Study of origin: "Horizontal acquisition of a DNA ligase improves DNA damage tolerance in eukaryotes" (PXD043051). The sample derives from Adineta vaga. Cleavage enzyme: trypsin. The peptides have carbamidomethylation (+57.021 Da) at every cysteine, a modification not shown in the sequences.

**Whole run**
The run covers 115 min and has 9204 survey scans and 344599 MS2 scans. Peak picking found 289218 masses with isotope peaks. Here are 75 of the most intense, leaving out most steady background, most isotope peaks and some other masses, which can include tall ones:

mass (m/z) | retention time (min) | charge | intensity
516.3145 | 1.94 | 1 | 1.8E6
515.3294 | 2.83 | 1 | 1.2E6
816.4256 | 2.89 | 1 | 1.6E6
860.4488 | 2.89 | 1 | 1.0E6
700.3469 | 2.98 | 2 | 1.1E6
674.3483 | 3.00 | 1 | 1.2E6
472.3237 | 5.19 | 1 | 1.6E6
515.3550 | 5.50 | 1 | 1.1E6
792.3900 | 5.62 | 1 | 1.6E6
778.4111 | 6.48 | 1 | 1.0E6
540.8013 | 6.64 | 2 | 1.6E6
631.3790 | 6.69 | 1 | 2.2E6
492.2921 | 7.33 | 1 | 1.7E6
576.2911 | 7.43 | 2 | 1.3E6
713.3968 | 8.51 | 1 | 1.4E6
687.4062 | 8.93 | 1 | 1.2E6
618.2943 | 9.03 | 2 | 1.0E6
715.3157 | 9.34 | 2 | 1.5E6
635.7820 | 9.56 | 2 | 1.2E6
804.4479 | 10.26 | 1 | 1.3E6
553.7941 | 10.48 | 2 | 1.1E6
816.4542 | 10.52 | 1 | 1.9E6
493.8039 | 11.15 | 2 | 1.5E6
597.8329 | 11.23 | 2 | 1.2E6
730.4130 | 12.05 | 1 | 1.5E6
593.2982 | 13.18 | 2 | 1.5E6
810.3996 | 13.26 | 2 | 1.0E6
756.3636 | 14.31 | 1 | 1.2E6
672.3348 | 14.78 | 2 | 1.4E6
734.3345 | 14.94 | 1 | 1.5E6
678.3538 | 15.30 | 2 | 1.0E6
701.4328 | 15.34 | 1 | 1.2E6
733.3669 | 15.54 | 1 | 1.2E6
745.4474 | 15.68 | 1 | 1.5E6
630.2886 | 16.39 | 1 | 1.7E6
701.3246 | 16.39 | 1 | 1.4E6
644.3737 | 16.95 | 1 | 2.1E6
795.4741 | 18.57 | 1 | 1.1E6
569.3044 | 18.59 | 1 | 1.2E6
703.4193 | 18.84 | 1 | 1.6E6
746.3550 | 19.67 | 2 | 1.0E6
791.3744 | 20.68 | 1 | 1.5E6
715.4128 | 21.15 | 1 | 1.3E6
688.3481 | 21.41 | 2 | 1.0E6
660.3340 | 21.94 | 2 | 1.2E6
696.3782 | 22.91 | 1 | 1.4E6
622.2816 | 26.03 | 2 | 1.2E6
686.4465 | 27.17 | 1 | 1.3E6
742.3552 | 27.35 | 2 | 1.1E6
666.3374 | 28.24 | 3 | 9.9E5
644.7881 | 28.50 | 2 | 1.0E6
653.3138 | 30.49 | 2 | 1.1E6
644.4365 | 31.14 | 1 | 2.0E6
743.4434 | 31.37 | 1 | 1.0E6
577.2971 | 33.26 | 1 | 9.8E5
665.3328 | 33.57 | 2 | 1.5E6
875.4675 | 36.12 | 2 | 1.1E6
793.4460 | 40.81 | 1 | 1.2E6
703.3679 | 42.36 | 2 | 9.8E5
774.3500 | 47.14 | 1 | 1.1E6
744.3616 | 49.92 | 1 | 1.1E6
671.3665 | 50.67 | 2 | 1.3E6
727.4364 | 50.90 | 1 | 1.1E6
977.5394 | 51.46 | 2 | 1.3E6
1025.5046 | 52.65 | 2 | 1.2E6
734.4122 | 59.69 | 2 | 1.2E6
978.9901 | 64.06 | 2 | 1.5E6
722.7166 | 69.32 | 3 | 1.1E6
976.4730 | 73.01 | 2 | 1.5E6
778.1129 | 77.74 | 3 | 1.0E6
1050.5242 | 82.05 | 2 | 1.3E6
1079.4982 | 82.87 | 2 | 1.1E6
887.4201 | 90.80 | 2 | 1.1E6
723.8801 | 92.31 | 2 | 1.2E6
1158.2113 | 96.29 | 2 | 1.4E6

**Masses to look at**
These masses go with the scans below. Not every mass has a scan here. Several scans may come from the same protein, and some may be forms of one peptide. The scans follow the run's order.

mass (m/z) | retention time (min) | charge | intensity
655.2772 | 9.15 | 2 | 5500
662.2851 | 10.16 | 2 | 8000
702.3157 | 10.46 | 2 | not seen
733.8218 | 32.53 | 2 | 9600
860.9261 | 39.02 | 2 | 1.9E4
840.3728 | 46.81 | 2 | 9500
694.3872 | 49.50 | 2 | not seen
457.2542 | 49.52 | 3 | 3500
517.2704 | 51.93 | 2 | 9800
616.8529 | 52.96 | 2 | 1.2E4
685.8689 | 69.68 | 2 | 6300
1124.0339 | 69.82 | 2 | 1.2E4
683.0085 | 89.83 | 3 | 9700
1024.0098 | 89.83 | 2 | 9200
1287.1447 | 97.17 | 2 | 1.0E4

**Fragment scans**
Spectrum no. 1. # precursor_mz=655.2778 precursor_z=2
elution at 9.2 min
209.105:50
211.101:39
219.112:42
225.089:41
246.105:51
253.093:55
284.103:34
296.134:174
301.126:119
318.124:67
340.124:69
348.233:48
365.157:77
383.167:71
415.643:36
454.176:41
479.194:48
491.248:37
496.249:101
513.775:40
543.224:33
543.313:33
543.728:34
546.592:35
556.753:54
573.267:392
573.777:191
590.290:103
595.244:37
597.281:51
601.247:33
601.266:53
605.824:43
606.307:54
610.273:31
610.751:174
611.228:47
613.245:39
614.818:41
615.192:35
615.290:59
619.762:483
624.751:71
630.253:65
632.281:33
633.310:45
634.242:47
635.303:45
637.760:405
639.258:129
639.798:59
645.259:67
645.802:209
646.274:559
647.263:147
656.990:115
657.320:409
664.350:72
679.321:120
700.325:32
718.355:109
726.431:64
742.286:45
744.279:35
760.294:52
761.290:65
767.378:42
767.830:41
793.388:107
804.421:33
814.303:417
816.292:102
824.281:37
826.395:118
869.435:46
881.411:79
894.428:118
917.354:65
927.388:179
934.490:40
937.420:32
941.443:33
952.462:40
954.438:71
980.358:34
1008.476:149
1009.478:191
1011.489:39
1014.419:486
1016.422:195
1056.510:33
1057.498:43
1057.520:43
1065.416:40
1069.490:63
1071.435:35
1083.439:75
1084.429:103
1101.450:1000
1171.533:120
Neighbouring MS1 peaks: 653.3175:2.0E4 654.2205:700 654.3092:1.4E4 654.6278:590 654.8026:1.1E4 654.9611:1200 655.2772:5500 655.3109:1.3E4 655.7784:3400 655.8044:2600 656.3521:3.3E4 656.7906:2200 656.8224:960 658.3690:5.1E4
Fragment annotation:
y6 814.303
y7 927.388
y8 1014.419
y9 1101.450
y10++ 619.762
b2 209.105
b3 296.134
b4 383.167
b5 496.249
b8 917.354
y9-H2O 1083.439
y9-NH3 1084.429
y10-H2O++ 610.751
b4-H2O 365.157
precursor-H2O++ 646.274
Shortlist: {"AHSSLCTCMSR": "firm"}
From: J domain-containing protein (IZO911_LOCUS34289, A0A815E0Q0, Adineta steineri)

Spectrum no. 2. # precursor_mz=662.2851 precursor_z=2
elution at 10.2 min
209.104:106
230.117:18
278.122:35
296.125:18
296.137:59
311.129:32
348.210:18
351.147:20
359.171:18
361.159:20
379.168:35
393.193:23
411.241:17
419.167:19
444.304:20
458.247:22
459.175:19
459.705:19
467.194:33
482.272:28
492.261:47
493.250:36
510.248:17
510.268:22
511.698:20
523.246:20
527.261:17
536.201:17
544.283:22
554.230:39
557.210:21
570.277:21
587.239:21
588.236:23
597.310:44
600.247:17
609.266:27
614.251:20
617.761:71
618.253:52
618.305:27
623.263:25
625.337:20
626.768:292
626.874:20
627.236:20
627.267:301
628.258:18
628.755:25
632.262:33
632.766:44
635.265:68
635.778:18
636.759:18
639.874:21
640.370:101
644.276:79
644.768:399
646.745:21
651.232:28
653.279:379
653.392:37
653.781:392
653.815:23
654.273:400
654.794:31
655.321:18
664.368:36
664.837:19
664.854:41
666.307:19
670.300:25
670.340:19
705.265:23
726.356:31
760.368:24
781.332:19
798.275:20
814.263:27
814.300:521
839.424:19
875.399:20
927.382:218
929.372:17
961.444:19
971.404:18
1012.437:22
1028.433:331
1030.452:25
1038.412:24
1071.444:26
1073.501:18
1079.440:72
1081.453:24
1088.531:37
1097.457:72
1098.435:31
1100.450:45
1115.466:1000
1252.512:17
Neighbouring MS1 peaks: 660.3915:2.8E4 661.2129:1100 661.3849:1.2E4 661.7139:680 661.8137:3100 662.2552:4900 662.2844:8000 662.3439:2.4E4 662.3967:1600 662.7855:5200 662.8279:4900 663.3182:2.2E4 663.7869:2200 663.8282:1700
Fragment annotation:
y3 393.193
y5 654.273
y6 814.300
y7 927.382
y8 1028.433
y9 1115.466
y10 1252.512
y10++ 626.768
b2 209.104
b3 296.137
b5 510.268
b6 670.300
y4-NH3 536.201
y9-H2O 1097.457
y9-NH3 1098.435
y10-H2O++ 617.761
y10-NH3++ 618.253
b3-H2O 278.122
b4-H2O 379.168
b5-H2O 492.261
a5 482.272
precursor-H2O++ 653.279
precursor-NH3++ 653.781
y10++ isotope 627.267
Shortlist: {"AHSTLCTCMSR": "firm"}
From: a variant or close relative of J domain-containing protein (IZO911_LOCUS34289, A0A815E0Q0, Adineta steineri)

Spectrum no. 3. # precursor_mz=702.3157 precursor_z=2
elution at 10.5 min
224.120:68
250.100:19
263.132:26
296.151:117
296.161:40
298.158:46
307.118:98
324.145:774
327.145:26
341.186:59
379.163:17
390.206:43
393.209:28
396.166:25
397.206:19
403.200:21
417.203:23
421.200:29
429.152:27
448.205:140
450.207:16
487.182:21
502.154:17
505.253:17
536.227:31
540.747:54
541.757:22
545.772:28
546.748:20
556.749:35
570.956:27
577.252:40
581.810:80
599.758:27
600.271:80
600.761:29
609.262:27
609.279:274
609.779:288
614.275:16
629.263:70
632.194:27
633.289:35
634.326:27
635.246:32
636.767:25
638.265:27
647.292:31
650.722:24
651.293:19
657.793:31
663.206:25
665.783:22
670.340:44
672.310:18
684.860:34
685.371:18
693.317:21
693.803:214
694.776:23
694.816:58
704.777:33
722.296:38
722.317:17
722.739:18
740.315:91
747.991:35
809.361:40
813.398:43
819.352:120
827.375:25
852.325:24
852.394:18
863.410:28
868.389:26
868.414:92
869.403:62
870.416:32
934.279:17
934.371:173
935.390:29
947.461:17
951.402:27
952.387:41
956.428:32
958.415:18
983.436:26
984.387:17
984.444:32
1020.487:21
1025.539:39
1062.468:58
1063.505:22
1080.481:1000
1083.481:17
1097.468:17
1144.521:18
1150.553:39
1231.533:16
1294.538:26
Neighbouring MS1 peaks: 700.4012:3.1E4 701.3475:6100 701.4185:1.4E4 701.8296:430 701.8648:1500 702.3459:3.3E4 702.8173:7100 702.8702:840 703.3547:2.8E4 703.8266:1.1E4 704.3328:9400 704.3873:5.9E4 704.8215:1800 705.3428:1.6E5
Fragment annotation: none
Shortlist: unidentified

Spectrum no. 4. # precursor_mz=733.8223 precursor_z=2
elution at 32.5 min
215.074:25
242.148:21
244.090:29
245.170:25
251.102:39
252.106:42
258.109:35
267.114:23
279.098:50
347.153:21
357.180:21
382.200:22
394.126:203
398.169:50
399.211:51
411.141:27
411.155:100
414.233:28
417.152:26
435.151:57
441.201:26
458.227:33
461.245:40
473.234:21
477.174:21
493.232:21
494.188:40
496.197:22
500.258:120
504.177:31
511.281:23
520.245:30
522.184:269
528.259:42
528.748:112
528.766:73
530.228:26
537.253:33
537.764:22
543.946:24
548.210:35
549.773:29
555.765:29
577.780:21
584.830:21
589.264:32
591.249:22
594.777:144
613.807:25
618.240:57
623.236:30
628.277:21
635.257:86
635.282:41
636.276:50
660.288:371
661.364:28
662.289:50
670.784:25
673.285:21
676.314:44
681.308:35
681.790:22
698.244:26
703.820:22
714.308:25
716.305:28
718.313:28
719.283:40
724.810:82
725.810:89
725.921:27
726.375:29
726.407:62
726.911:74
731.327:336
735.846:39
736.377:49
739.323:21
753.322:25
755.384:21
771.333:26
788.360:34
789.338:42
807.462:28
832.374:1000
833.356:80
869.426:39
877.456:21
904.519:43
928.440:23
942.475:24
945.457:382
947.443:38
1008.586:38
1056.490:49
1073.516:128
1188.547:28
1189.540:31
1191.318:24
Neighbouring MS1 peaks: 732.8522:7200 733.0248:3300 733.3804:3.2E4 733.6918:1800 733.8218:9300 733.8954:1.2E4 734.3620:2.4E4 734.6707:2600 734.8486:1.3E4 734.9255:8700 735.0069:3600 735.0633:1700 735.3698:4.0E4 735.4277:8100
Fragment annotation:
y3 399.211
y4 500.258
y5 660.288
y6 731.327
y7 832.374
y8 945.457
y8++ 473.234
y9 1073.516
y10 1188.547
y10++ 594.777
y11++ 676.314
b2 279.098
b3 394.126
b4 522.184
y8-NH3 928.440
y9-NH3 1056.490
y9-H2O++ 528.259
y9-NH3++ 528.748
b4-H2O 504.177
b5-NH3 618.240
b6-NH3 719.283
b7-H2O 789.338
a2 251.102
a4 494.188
precursor-H2O++ 724.810
int(DQI) 357.180
int(QITA) 414.233
int(DQIT) 458.227
int(YDQI) 520.245
y10 isotope 1189.540
Shortlist: {"DYDQITACTHSR": "firm"}
From: protoporphyrinogen oxidase (XAT740_LOCUS14716, A0A814IZD7, Adineta ricciae)

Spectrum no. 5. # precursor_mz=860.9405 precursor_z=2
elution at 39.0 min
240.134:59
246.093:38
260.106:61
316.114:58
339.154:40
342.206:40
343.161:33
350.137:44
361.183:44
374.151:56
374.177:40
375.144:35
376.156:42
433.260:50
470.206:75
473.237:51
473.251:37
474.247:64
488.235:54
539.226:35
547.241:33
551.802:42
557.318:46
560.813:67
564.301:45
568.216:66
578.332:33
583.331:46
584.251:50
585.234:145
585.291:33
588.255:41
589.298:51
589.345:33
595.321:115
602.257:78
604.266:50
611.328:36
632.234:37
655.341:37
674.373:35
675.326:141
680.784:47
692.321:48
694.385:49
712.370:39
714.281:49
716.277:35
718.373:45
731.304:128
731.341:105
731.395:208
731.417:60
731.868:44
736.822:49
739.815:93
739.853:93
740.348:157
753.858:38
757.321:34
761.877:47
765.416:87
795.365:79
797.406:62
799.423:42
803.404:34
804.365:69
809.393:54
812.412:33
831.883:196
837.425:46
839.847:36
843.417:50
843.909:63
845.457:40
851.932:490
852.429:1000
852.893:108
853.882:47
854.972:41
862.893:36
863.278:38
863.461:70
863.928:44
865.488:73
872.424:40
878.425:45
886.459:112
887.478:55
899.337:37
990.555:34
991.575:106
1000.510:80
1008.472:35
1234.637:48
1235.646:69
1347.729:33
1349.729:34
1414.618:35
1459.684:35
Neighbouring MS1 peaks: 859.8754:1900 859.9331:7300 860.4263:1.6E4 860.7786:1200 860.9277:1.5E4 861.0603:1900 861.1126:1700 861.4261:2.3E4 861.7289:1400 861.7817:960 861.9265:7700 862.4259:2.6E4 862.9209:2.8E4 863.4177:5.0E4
Fragment annotation:
y5 595.321
y6 694.385
y7 765.416
y9 990.555
y11 1234.637
y12 1347.729
y12++ 674.373
y13++ 731.395
b2 260.106
b3 374.151
b5 602.257
b6 731.304
y8-NH3 845.457
y10-NH3++ 551.802
b4-NH3 470.206
b5-H2O 584.251
b5-NH3 585.234
b6-NH3 714.281
precursor-H2O++ 851.932
precursor-NH3++ 852.429
int(NLD) 343.161
y11 isotope 1235.646
Shortlist: {"QMNLDEKPAVYSVAR": "firm"}
From: protoporphyrinogen oxidase (XAT740_LOCUS14716, A0A814IZD7, Adineta ricciae)

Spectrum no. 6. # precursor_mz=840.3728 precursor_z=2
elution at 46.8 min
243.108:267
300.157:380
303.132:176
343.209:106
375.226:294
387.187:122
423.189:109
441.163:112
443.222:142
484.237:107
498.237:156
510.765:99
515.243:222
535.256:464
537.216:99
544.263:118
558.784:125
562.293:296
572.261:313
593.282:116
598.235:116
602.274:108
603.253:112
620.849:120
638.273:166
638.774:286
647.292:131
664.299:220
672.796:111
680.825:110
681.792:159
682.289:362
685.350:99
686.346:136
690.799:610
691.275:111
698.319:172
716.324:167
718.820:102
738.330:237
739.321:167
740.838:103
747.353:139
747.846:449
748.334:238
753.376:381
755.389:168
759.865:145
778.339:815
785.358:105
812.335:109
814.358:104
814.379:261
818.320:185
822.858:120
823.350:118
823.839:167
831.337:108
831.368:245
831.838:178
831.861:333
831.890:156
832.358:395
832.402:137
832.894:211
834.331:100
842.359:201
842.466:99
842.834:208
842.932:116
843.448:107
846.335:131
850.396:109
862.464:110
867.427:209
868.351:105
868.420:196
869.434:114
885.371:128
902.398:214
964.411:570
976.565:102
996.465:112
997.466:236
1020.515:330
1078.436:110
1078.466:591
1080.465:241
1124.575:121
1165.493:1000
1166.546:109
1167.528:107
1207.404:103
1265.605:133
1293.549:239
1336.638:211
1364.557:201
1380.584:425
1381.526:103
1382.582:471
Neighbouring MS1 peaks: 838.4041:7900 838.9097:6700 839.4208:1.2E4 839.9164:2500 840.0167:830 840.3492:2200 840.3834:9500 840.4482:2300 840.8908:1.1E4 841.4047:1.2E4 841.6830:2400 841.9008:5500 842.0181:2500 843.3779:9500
Fragment annotation:
y3 375.226
y4 535.256
y5 664.299
y6 778.339
y7 964.411
y8 1078.466
y9 1165.493
y10 1293.549
y10++ 647.292
y11 1380.584
y11++ 690.799
b3 300.157
b4 387.187
b5 515.243
b6 602.274
b7 716.324
b8 902.398
y10-H2O++ 638.273
y10-NH3++ 638.774
y11-H2O++ 681.792
y11-NH3++ 682.289
y12-H2O++ 738.330
b7-H2O 698.319
b8-NH3 885.371
precursor-H2O++ 831.368
precursor-NH3++ 831.861
int(SQS) 303.132
precursor-NH3++ isotope 832.358
Shortlist: {"DAISQSNWNECLN[+0.9840]K": "firm"}
From: J domain-containing protein (IZO911_LOCUS34289, A0A815E0Q0, Adineta steineri)

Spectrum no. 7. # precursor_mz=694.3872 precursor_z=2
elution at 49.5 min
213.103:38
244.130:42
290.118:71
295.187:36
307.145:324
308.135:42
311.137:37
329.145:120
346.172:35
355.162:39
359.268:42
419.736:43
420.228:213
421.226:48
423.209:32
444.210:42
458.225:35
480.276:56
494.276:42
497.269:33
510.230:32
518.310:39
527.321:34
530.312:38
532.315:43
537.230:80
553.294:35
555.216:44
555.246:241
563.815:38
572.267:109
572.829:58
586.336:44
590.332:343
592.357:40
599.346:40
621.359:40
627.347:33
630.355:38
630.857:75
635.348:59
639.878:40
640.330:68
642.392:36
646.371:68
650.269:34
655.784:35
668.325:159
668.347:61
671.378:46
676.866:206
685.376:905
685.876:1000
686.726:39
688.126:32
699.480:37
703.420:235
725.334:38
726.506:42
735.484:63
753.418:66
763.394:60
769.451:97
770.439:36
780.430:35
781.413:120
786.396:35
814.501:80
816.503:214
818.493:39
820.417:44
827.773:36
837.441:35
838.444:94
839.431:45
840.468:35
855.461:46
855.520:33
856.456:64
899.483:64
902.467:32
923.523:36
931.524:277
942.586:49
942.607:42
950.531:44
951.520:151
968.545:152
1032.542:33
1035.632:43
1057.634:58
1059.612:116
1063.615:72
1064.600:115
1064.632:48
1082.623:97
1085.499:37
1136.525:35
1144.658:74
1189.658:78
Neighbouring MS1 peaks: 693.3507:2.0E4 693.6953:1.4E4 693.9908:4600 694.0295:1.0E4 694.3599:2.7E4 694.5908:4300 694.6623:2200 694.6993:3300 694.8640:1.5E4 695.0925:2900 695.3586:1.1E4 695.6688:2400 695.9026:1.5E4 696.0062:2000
Fragment annotation:
y2 307.145
y3 420.228
y5 590.332
y6 703.420
y7 816.503
y8 931.524
y9 1059.612
y9++ 530.312
y11++ 630.355
b3 329.145
b5 572.267
b8 855.461
b9 968.545
y2-NH3 290.118
y11-H2O++ 621.359
b3-H2O 311.137
b5-NH3 555.246
b6-NH3 668.325
b7-H2O 780.430
b7-NH3 781.413
b8-H2O 837.441
b8-NH3 838.444
b9-H2O 950.531
b9-NH3 951.520
b10-H2O 1063.615
b10-NH3 1064.600
b10-H2O++ 532.315
precursor-H2O++ 685.376
precursor-NH3++ 685.876
int(KD) 244.130
int(AEKD) 444.210
Shortlist: {"QAEKDLIGLICK": "firm"}
From: a variant or close relative of protoporphyrinogen oxidase (XAT740_LOCUS14716, A0A814IZD7, Adineta ricciae)

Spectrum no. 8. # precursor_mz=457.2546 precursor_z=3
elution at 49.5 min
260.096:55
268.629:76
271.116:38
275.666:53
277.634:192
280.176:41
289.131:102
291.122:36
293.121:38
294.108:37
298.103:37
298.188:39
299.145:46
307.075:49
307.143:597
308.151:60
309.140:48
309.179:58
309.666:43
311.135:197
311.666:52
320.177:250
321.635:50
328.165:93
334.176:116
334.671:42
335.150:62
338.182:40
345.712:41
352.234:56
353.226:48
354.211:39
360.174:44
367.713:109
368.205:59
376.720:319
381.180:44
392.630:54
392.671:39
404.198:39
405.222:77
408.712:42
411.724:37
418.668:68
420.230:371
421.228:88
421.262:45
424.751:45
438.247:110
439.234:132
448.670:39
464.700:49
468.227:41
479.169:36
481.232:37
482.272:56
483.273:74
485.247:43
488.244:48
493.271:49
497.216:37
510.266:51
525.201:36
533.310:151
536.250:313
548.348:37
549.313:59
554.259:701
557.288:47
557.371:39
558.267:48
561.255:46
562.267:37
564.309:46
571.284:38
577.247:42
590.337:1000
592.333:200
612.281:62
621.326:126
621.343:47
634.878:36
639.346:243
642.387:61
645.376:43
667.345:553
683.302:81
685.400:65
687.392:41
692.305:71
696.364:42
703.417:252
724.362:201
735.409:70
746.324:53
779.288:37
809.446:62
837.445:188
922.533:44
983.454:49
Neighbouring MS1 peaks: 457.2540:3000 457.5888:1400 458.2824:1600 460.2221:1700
Compared with scan 7, this peptide measures about 18.02 Da lighter. The peaks in common include scan 7's y2, y3, y5 and y6. Shifted by that mass, divided by the ion's charge: that scan's b3 to 311.135, b5 to 554.259, b8 to 837.445, y11++ to 621.343.
Fragment annotation:
y2 307.143
y3 420.230
y4 533.310
y5 590.337
y6 703.417
y11++ 621.343
b3 311.135
b4 439.234
b5 554.259
b5++ 277.634
b6 667.345
b6++ 334.176
b8 837.445
b3-H2O 293.121
b3-NH3 294.108
b5-H2O 536.250
b5-H2O++ 268.629
a6 639.346
Shortlist: {"QAE[-18.0106]KDLIGLICK": "fair", "QAEKD[-18.0106]LIGLICK": "speculative"}
From: a variant or close relative of protoporphyrinogen oxidase (XAT740_LOCUS14716, A0A814IZD7, Adineta ricciae)

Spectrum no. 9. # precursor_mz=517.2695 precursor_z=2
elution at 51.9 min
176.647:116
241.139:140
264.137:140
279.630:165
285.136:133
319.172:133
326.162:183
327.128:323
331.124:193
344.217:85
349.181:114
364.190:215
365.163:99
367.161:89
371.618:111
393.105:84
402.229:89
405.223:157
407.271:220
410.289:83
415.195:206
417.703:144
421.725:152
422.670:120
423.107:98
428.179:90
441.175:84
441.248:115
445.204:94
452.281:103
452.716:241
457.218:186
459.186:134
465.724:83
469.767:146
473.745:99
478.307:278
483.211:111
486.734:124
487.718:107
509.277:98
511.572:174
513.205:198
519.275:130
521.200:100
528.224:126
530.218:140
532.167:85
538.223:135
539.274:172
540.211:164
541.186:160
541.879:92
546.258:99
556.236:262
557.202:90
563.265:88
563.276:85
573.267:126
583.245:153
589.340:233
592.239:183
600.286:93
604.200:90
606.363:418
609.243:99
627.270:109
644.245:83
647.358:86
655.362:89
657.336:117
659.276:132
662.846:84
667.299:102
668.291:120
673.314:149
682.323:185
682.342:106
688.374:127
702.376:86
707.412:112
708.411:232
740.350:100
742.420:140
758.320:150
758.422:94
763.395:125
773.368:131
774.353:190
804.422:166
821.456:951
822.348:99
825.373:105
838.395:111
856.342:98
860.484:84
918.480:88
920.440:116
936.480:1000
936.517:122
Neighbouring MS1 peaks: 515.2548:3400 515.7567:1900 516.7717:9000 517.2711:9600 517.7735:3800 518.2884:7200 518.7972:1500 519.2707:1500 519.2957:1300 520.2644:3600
Fragment annotation:
y3 407.271
y4 478.307
y5 606.363
y6 707.412
y7 821.456
y8 936.480
b3 327.128
b4 428.179
b5 556.236
b6 627.270
b7 774.353
y5-NH3 589.340
y7-NH3 804.422
y7-H2O++ 402.229
y8-H2O 918.480
b5-H2O 538.223
int(DNT) 331.124
int(NTQA) 415.195
int(DNTQ) 459.186
Shortlist: {"PDNTQAFLK": "firm"}
From: J domain-containing protein (IZO911_LOCUS34289, A0A815E0Q0, Adineta steineri)

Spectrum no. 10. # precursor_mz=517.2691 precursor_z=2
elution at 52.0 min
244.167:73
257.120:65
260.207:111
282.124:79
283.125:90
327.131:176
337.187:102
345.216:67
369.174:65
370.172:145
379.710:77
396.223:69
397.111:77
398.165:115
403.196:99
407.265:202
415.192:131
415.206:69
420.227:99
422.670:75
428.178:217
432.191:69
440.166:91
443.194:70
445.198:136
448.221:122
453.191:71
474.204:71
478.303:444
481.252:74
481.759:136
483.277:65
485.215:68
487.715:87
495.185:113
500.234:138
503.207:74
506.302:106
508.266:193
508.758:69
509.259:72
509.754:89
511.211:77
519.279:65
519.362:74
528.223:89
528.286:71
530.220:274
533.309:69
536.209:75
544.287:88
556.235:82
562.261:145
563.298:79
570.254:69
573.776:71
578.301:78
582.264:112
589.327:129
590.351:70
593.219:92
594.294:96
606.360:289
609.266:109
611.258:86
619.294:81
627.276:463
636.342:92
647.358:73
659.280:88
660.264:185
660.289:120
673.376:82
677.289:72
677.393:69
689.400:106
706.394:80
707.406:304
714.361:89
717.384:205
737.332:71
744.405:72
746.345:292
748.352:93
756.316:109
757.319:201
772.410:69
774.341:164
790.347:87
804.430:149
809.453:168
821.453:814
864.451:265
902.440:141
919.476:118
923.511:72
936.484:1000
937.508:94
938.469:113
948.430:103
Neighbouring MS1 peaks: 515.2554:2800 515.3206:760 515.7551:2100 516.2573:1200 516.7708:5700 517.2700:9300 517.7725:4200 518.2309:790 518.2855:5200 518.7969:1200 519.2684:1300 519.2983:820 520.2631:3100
The same precursor as scan 9 and at about the same time. The peaks in common include scan 9's b6, b7, y3, y4, y5, y6, y7 and y8.
Fragment annotation:
y3 407.265
y4 478.303
y5 606.360
y6 707.406
y7 821.453
y8 936.484
b3 327.131
b4 428.178
b5 556.235
b6 627.276
b7 774.341
y5-NH3 589.327
y6-H2O 689.400
y7-NH3 804.430
b6-H2O 609.266
b7-NH3 757.319
a7 746.345
precursor-H2O++ 508.266
precursor-NH3++ 508.758
int(NTQA) 415.192
int(TQAF) 448.221
precursor-NH3++ isotope 509.259
Shortlist: {"PDNTQAFLK": "firm"}
From: J domain-containing protein (IZO911_LOCUS34289, A0A815E0Q0, Adineta steineri)

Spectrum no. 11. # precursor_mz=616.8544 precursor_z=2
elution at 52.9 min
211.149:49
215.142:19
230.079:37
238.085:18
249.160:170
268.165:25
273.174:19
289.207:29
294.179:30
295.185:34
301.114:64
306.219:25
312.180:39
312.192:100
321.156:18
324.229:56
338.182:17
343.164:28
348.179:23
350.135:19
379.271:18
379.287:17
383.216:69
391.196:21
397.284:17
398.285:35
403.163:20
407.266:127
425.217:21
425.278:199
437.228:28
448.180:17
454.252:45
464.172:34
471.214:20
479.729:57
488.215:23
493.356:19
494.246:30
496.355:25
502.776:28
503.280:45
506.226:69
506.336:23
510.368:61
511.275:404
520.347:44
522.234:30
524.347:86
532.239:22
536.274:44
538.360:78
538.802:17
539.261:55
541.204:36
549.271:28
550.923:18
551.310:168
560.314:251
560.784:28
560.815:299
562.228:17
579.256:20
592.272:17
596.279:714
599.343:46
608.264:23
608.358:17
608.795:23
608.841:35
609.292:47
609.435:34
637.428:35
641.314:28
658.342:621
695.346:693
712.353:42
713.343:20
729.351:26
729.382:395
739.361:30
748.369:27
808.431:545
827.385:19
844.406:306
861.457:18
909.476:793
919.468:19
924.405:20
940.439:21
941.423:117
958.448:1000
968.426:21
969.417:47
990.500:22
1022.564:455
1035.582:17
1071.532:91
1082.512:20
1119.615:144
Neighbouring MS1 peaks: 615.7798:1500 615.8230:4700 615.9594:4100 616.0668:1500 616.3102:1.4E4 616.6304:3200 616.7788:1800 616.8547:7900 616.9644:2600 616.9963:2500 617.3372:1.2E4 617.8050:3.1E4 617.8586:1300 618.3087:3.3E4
Fragment annotation:
y2 338.182
y3 425.217
y4 539.261
y5 596.279
y6 695.346
y6++ 348.179
y7 808.431
y8 909.476
y9 1022.564
y10 1119.615
y10++ 560.314
b3 324.229
b4 425.278
b5 538.360
b6 637.428
y2-NH3 321.156
y4-NH3 522.234
y5-NH3 579.256
y9-H2O++ 502.776
y10-H2O++ 551.310
b3-H2O 306.219
b4-H2O 407.266
b5-H2O 520.347
a4 397.284
a5 510.368
a6 609.435
int(PLT) 312.192
int(PLTLV) 524.347
y10++ isotope 560.815
Shortlist: {"LPLTLVGNSYR": "firm"}
From: protoporphyrinogen oxidase (XAT740_LOCUS14716, A0A814IZD7, Adineta ricciae)

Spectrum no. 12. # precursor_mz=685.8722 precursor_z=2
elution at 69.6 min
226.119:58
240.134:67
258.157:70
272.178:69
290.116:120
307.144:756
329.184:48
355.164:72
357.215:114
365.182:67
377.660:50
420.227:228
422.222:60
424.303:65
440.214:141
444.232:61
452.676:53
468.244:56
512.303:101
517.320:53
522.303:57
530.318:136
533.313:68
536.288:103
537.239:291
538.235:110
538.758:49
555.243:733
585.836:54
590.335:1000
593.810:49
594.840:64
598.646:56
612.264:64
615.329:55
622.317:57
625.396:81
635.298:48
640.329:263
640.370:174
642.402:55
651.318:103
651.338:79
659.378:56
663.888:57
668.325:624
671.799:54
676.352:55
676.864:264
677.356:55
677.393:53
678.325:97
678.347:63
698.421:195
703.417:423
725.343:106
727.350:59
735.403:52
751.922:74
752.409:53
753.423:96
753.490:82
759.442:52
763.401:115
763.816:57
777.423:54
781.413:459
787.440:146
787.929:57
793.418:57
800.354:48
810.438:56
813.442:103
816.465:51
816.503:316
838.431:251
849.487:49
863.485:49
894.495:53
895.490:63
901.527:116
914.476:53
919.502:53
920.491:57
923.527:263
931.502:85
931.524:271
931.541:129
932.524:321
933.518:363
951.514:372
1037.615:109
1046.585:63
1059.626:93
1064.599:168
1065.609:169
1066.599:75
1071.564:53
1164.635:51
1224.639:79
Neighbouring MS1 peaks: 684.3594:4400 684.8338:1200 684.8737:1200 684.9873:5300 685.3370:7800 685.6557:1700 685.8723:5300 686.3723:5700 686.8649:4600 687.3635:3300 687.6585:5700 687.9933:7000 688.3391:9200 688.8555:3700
Against scan 7, this peptide measures about 17.03 Da lighter. The peaks in common include that scan's y2, y3, y5, y6, y7, y8, y9 and y9++. Shifted by that mass: scan 7's b5 to 555.243, b8 to 838.431, b9 to 951.514.
Fragment annotation:
y2 307.144
y3 420.227
y4 533.313
y5 590.335
y6 703.417
y7 816.503
y8 931.524
y9 1059.626
y9++ 530.318
y10++ 594.840
b4 440.214
b5 555.243
b6 668.325
b7 781.413
b8 838.431
b9 951.514
b10 1064.599
b11 1224.639
y2-NH3 290.116
y10-H2O++ 585.836
b5-H2O 537.239
b7-H2O 763.401
b9-H2O 933.518
b10-H2O 1046.585
a6 640.329
a8 810.438
a9 923.527
precursor-H2O++ 676.864
precursor-NH3++ 677.356
int(AEK) 329.184
int(KDL) 357.215
int(GLIC) 444.232
y8 isotope 932.524
b10 isotope 1065.609
Shortlist: {"[-17.0265]-QAEKDLIGLICK": "firm"}
From: a variant or close relative of protoporphyrinogen oxidase (XAT740_LOCUS14716, A0A814IZD7, Adineta ricciae)

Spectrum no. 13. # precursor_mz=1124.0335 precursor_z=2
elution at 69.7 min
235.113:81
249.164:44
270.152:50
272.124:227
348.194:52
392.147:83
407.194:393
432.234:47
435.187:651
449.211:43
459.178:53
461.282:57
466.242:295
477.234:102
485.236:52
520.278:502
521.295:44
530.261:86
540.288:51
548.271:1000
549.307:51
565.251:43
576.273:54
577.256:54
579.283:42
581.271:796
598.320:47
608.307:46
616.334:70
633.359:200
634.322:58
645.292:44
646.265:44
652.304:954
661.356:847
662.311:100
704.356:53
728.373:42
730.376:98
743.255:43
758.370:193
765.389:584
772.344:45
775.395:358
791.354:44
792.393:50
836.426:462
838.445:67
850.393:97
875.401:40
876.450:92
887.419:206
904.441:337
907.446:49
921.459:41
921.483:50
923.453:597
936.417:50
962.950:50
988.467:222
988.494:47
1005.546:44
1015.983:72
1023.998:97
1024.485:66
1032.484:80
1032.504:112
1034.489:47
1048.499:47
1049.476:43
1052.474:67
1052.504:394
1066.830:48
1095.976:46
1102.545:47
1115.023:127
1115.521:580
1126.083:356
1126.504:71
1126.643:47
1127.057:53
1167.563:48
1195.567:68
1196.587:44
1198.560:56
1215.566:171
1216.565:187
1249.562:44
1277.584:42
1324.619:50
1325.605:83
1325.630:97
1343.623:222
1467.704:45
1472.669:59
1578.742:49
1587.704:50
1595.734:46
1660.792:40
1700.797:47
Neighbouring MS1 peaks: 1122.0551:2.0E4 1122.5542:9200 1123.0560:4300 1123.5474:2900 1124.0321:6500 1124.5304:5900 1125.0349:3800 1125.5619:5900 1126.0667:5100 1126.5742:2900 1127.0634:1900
Fragment annotation:
y3 466.242
y4 581.271
y5 652.304
y6 765.389
y7 836.426
y8 923.453
y9 1052.504
y10 1215.566
y11 1343.623
y12 1472.669
y14++ 850.393
y16++ 988.467
y17++ 1023.998
b3 272.124
b4 435.187
b5 548.271
b6 661.356
b7 775.395
b8 904.441
b9 1032.504
b10 1195.567
b11 1324.619
b14 1595.734
y3-NH3 449.211
y9-H2O 1034.489
y11-H2O 1325.605
b5-H2O 530.261
b7-NH3 758.370
b8-NH3 887.419
b14-NH3 1578.742
a4 407.194
a5 520.278
a6 633.359
a8 876.450
a10 1167.563
precursor-H2O++ 1115.023
precursor-NH3++ 1115.521
int(AYI) 348.194
int(EAYI) 477.234
int(LNEQ) 485.236
y10 isotope 1216.565
Shortlist: {"AEAYILNEQYESALADYQR": "firm"}
From: a variant or close relative of J domain-containing protein (IZO911_LOCUS34289, A0A815E0Q0, Adineta steineri)

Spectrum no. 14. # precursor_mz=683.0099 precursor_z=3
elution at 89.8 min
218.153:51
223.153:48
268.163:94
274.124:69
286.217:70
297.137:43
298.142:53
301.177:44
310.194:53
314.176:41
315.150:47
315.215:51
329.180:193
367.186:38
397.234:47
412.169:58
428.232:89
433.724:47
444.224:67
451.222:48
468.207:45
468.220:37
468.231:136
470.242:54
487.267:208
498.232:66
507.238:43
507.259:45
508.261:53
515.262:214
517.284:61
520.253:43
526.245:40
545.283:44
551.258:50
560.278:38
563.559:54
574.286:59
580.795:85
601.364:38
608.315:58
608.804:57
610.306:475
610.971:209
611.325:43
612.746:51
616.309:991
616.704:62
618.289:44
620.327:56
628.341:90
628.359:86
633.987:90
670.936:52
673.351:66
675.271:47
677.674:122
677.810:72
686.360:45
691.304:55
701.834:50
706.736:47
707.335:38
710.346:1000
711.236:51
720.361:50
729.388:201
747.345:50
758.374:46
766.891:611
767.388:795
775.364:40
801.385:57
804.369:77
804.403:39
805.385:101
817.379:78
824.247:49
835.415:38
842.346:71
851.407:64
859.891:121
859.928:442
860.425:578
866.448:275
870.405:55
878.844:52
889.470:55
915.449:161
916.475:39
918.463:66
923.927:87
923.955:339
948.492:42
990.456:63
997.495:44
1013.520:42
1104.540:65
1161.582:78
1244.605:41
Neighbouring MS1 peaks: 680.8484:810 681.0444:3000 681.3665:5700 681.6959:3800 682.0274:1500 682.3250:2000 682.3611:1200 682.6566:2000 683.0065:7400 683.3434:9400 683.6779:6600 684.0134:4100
Fragment annotation:
y5 616.309
y6 729.388
y7 866.448
y7++ 433.724
y8 1013.520
y8++ 507.259
y9++ 580.795
y12++ 710.346
y13++ 766.891
y14++ 859.928
y15++ 923.955
b3 329.180
b4 515.262
b5 628.341
y12-NH3++ 701.834
y13-NH3++ 758.374
y14-NH3++ 851.407
y15-NH3++ 915.449
b4-NH3 498.232
b5-NH3 611.325
b8-NH3 870.405
a4 487.267
int(LQW) 428.232
int(FFHI) 545.283
y13++ isotope 767.388
y14++ isotope 860.425
Shortlist: {"SLQWLGMAFFHIPETNR": "firm"}
From: Radial spoke head protein 9 homolog (EDS130_LOCUS2172, A0A814KS69, Adineta ricciae)

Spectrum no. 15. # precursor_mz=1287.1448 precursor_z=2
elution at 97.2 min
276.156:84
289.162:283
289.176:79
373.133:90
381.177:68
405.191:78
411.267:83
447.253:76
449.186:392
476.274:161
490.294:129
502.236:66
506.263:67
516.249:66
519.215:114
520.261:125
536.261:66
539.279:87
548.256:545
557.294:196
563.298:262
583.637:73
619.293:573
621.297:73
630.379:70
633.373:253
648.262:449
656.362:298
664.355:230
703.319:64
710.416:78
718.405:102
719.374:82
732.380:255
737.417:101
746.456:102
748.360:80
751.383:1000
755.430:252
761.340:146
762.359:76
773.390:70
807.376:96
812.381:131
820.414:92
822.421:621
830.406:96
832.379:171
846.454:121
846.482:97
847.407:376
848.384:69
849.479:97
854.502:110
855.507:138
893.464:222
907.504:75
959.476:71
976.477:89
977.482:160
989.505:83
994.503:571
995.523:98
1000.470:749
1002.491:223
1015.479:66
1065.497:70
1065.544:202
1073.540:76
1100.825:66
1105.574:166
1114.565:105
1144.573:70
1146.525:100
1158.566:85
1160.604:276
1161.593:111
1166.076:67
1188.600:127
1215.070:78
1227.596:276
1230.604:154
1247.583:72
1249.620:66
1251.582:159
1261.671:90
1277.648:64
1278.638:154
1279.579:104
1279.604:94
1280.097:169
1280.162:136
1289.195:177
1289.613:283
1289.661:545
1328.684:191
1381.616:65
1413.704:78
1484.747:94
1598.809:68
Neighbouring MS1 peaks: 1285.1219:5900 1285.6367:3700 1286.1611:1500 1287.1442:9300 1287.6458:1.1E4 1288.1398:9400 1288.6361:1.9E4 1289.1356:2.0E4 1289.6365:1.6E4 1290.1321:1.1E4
Fragment annotation: none
Shortlist: not identified

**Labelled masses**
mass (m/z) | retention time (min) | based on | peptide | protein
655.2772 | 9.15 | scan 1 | AHSSLCTCMSR | J domain-containing protein (A0A815E0Q0)
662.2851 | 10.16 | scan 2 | AHSTLCTCMSR | a variant or close relative of J domain-containing protein (A0A815E0Q0)
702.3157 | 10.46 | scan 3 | unlabelled | -
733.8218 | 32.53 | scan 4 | DYDQITACTHSR | protoporphyrinogen oxidase (A0A814IZD7)
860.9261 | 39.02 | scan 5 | QMNLDEKPAVYSVAR | protoporphyrinogen oxidase (A0A814IZD7)
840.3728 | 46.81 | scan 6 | DAISQSNWNECLN[+0.9840]K | J domain-containing protein (A0A815E0Q0)
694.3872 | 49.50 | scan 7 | QAEKDLIGLICK | a variant or close relative of protoporphyrinogen oxidase (A0A814IZD7)
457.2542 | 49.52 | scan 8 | QAE[-18.0106]KDLIGLICK (site uncertain) | a variant or close relative of protoporphyrinogen oxidase (A0A814IZD7)
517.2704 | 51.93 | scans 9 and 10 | PDNTQAFLK | J domain-containing protein (A0A815E0Q0)
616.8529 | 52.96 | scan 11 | LPLTLVGNSYR | protoporphyrinogen oxidase (A0A814IZD7)
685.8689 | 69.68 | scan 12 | [-17.0265]-QAEKDLIGLICK | a variant or close relative of protoporphyrinogen oxidase (A0A814IZD7)
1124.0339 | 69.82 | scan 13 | AEAYILNEQYESALADYQR | a variant or close relative of J domain-containing protein (A0A815E0Q0)
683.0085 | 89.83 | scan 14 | SLQWLGMAFFHIPETNR | Radial spoke head protein 9 homolog (A0A814KS69)
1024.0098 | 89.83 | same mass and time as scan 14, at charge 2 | SLQWLGMAFFHIPETNR | Radial spoke head protein 9 homolog (A0A814KS69)
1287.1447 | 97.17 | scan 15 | unlabelled | -

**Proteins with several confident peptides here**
- Scans 1, 2, 6, 9, 10 and 13: 5 peptides of J domain-containing protein (IZO911_LOCUS34289, A0A815E0Q0, Adineta steineri) or of its close relatives.
- Scans 4, 5, 7, 8, 11 and 12: 4 peptides of protoporphyrinogen oxidase (XAT740_LOCUS14716, A0A814IZD7, Adineta ricciae) or of its close relatives.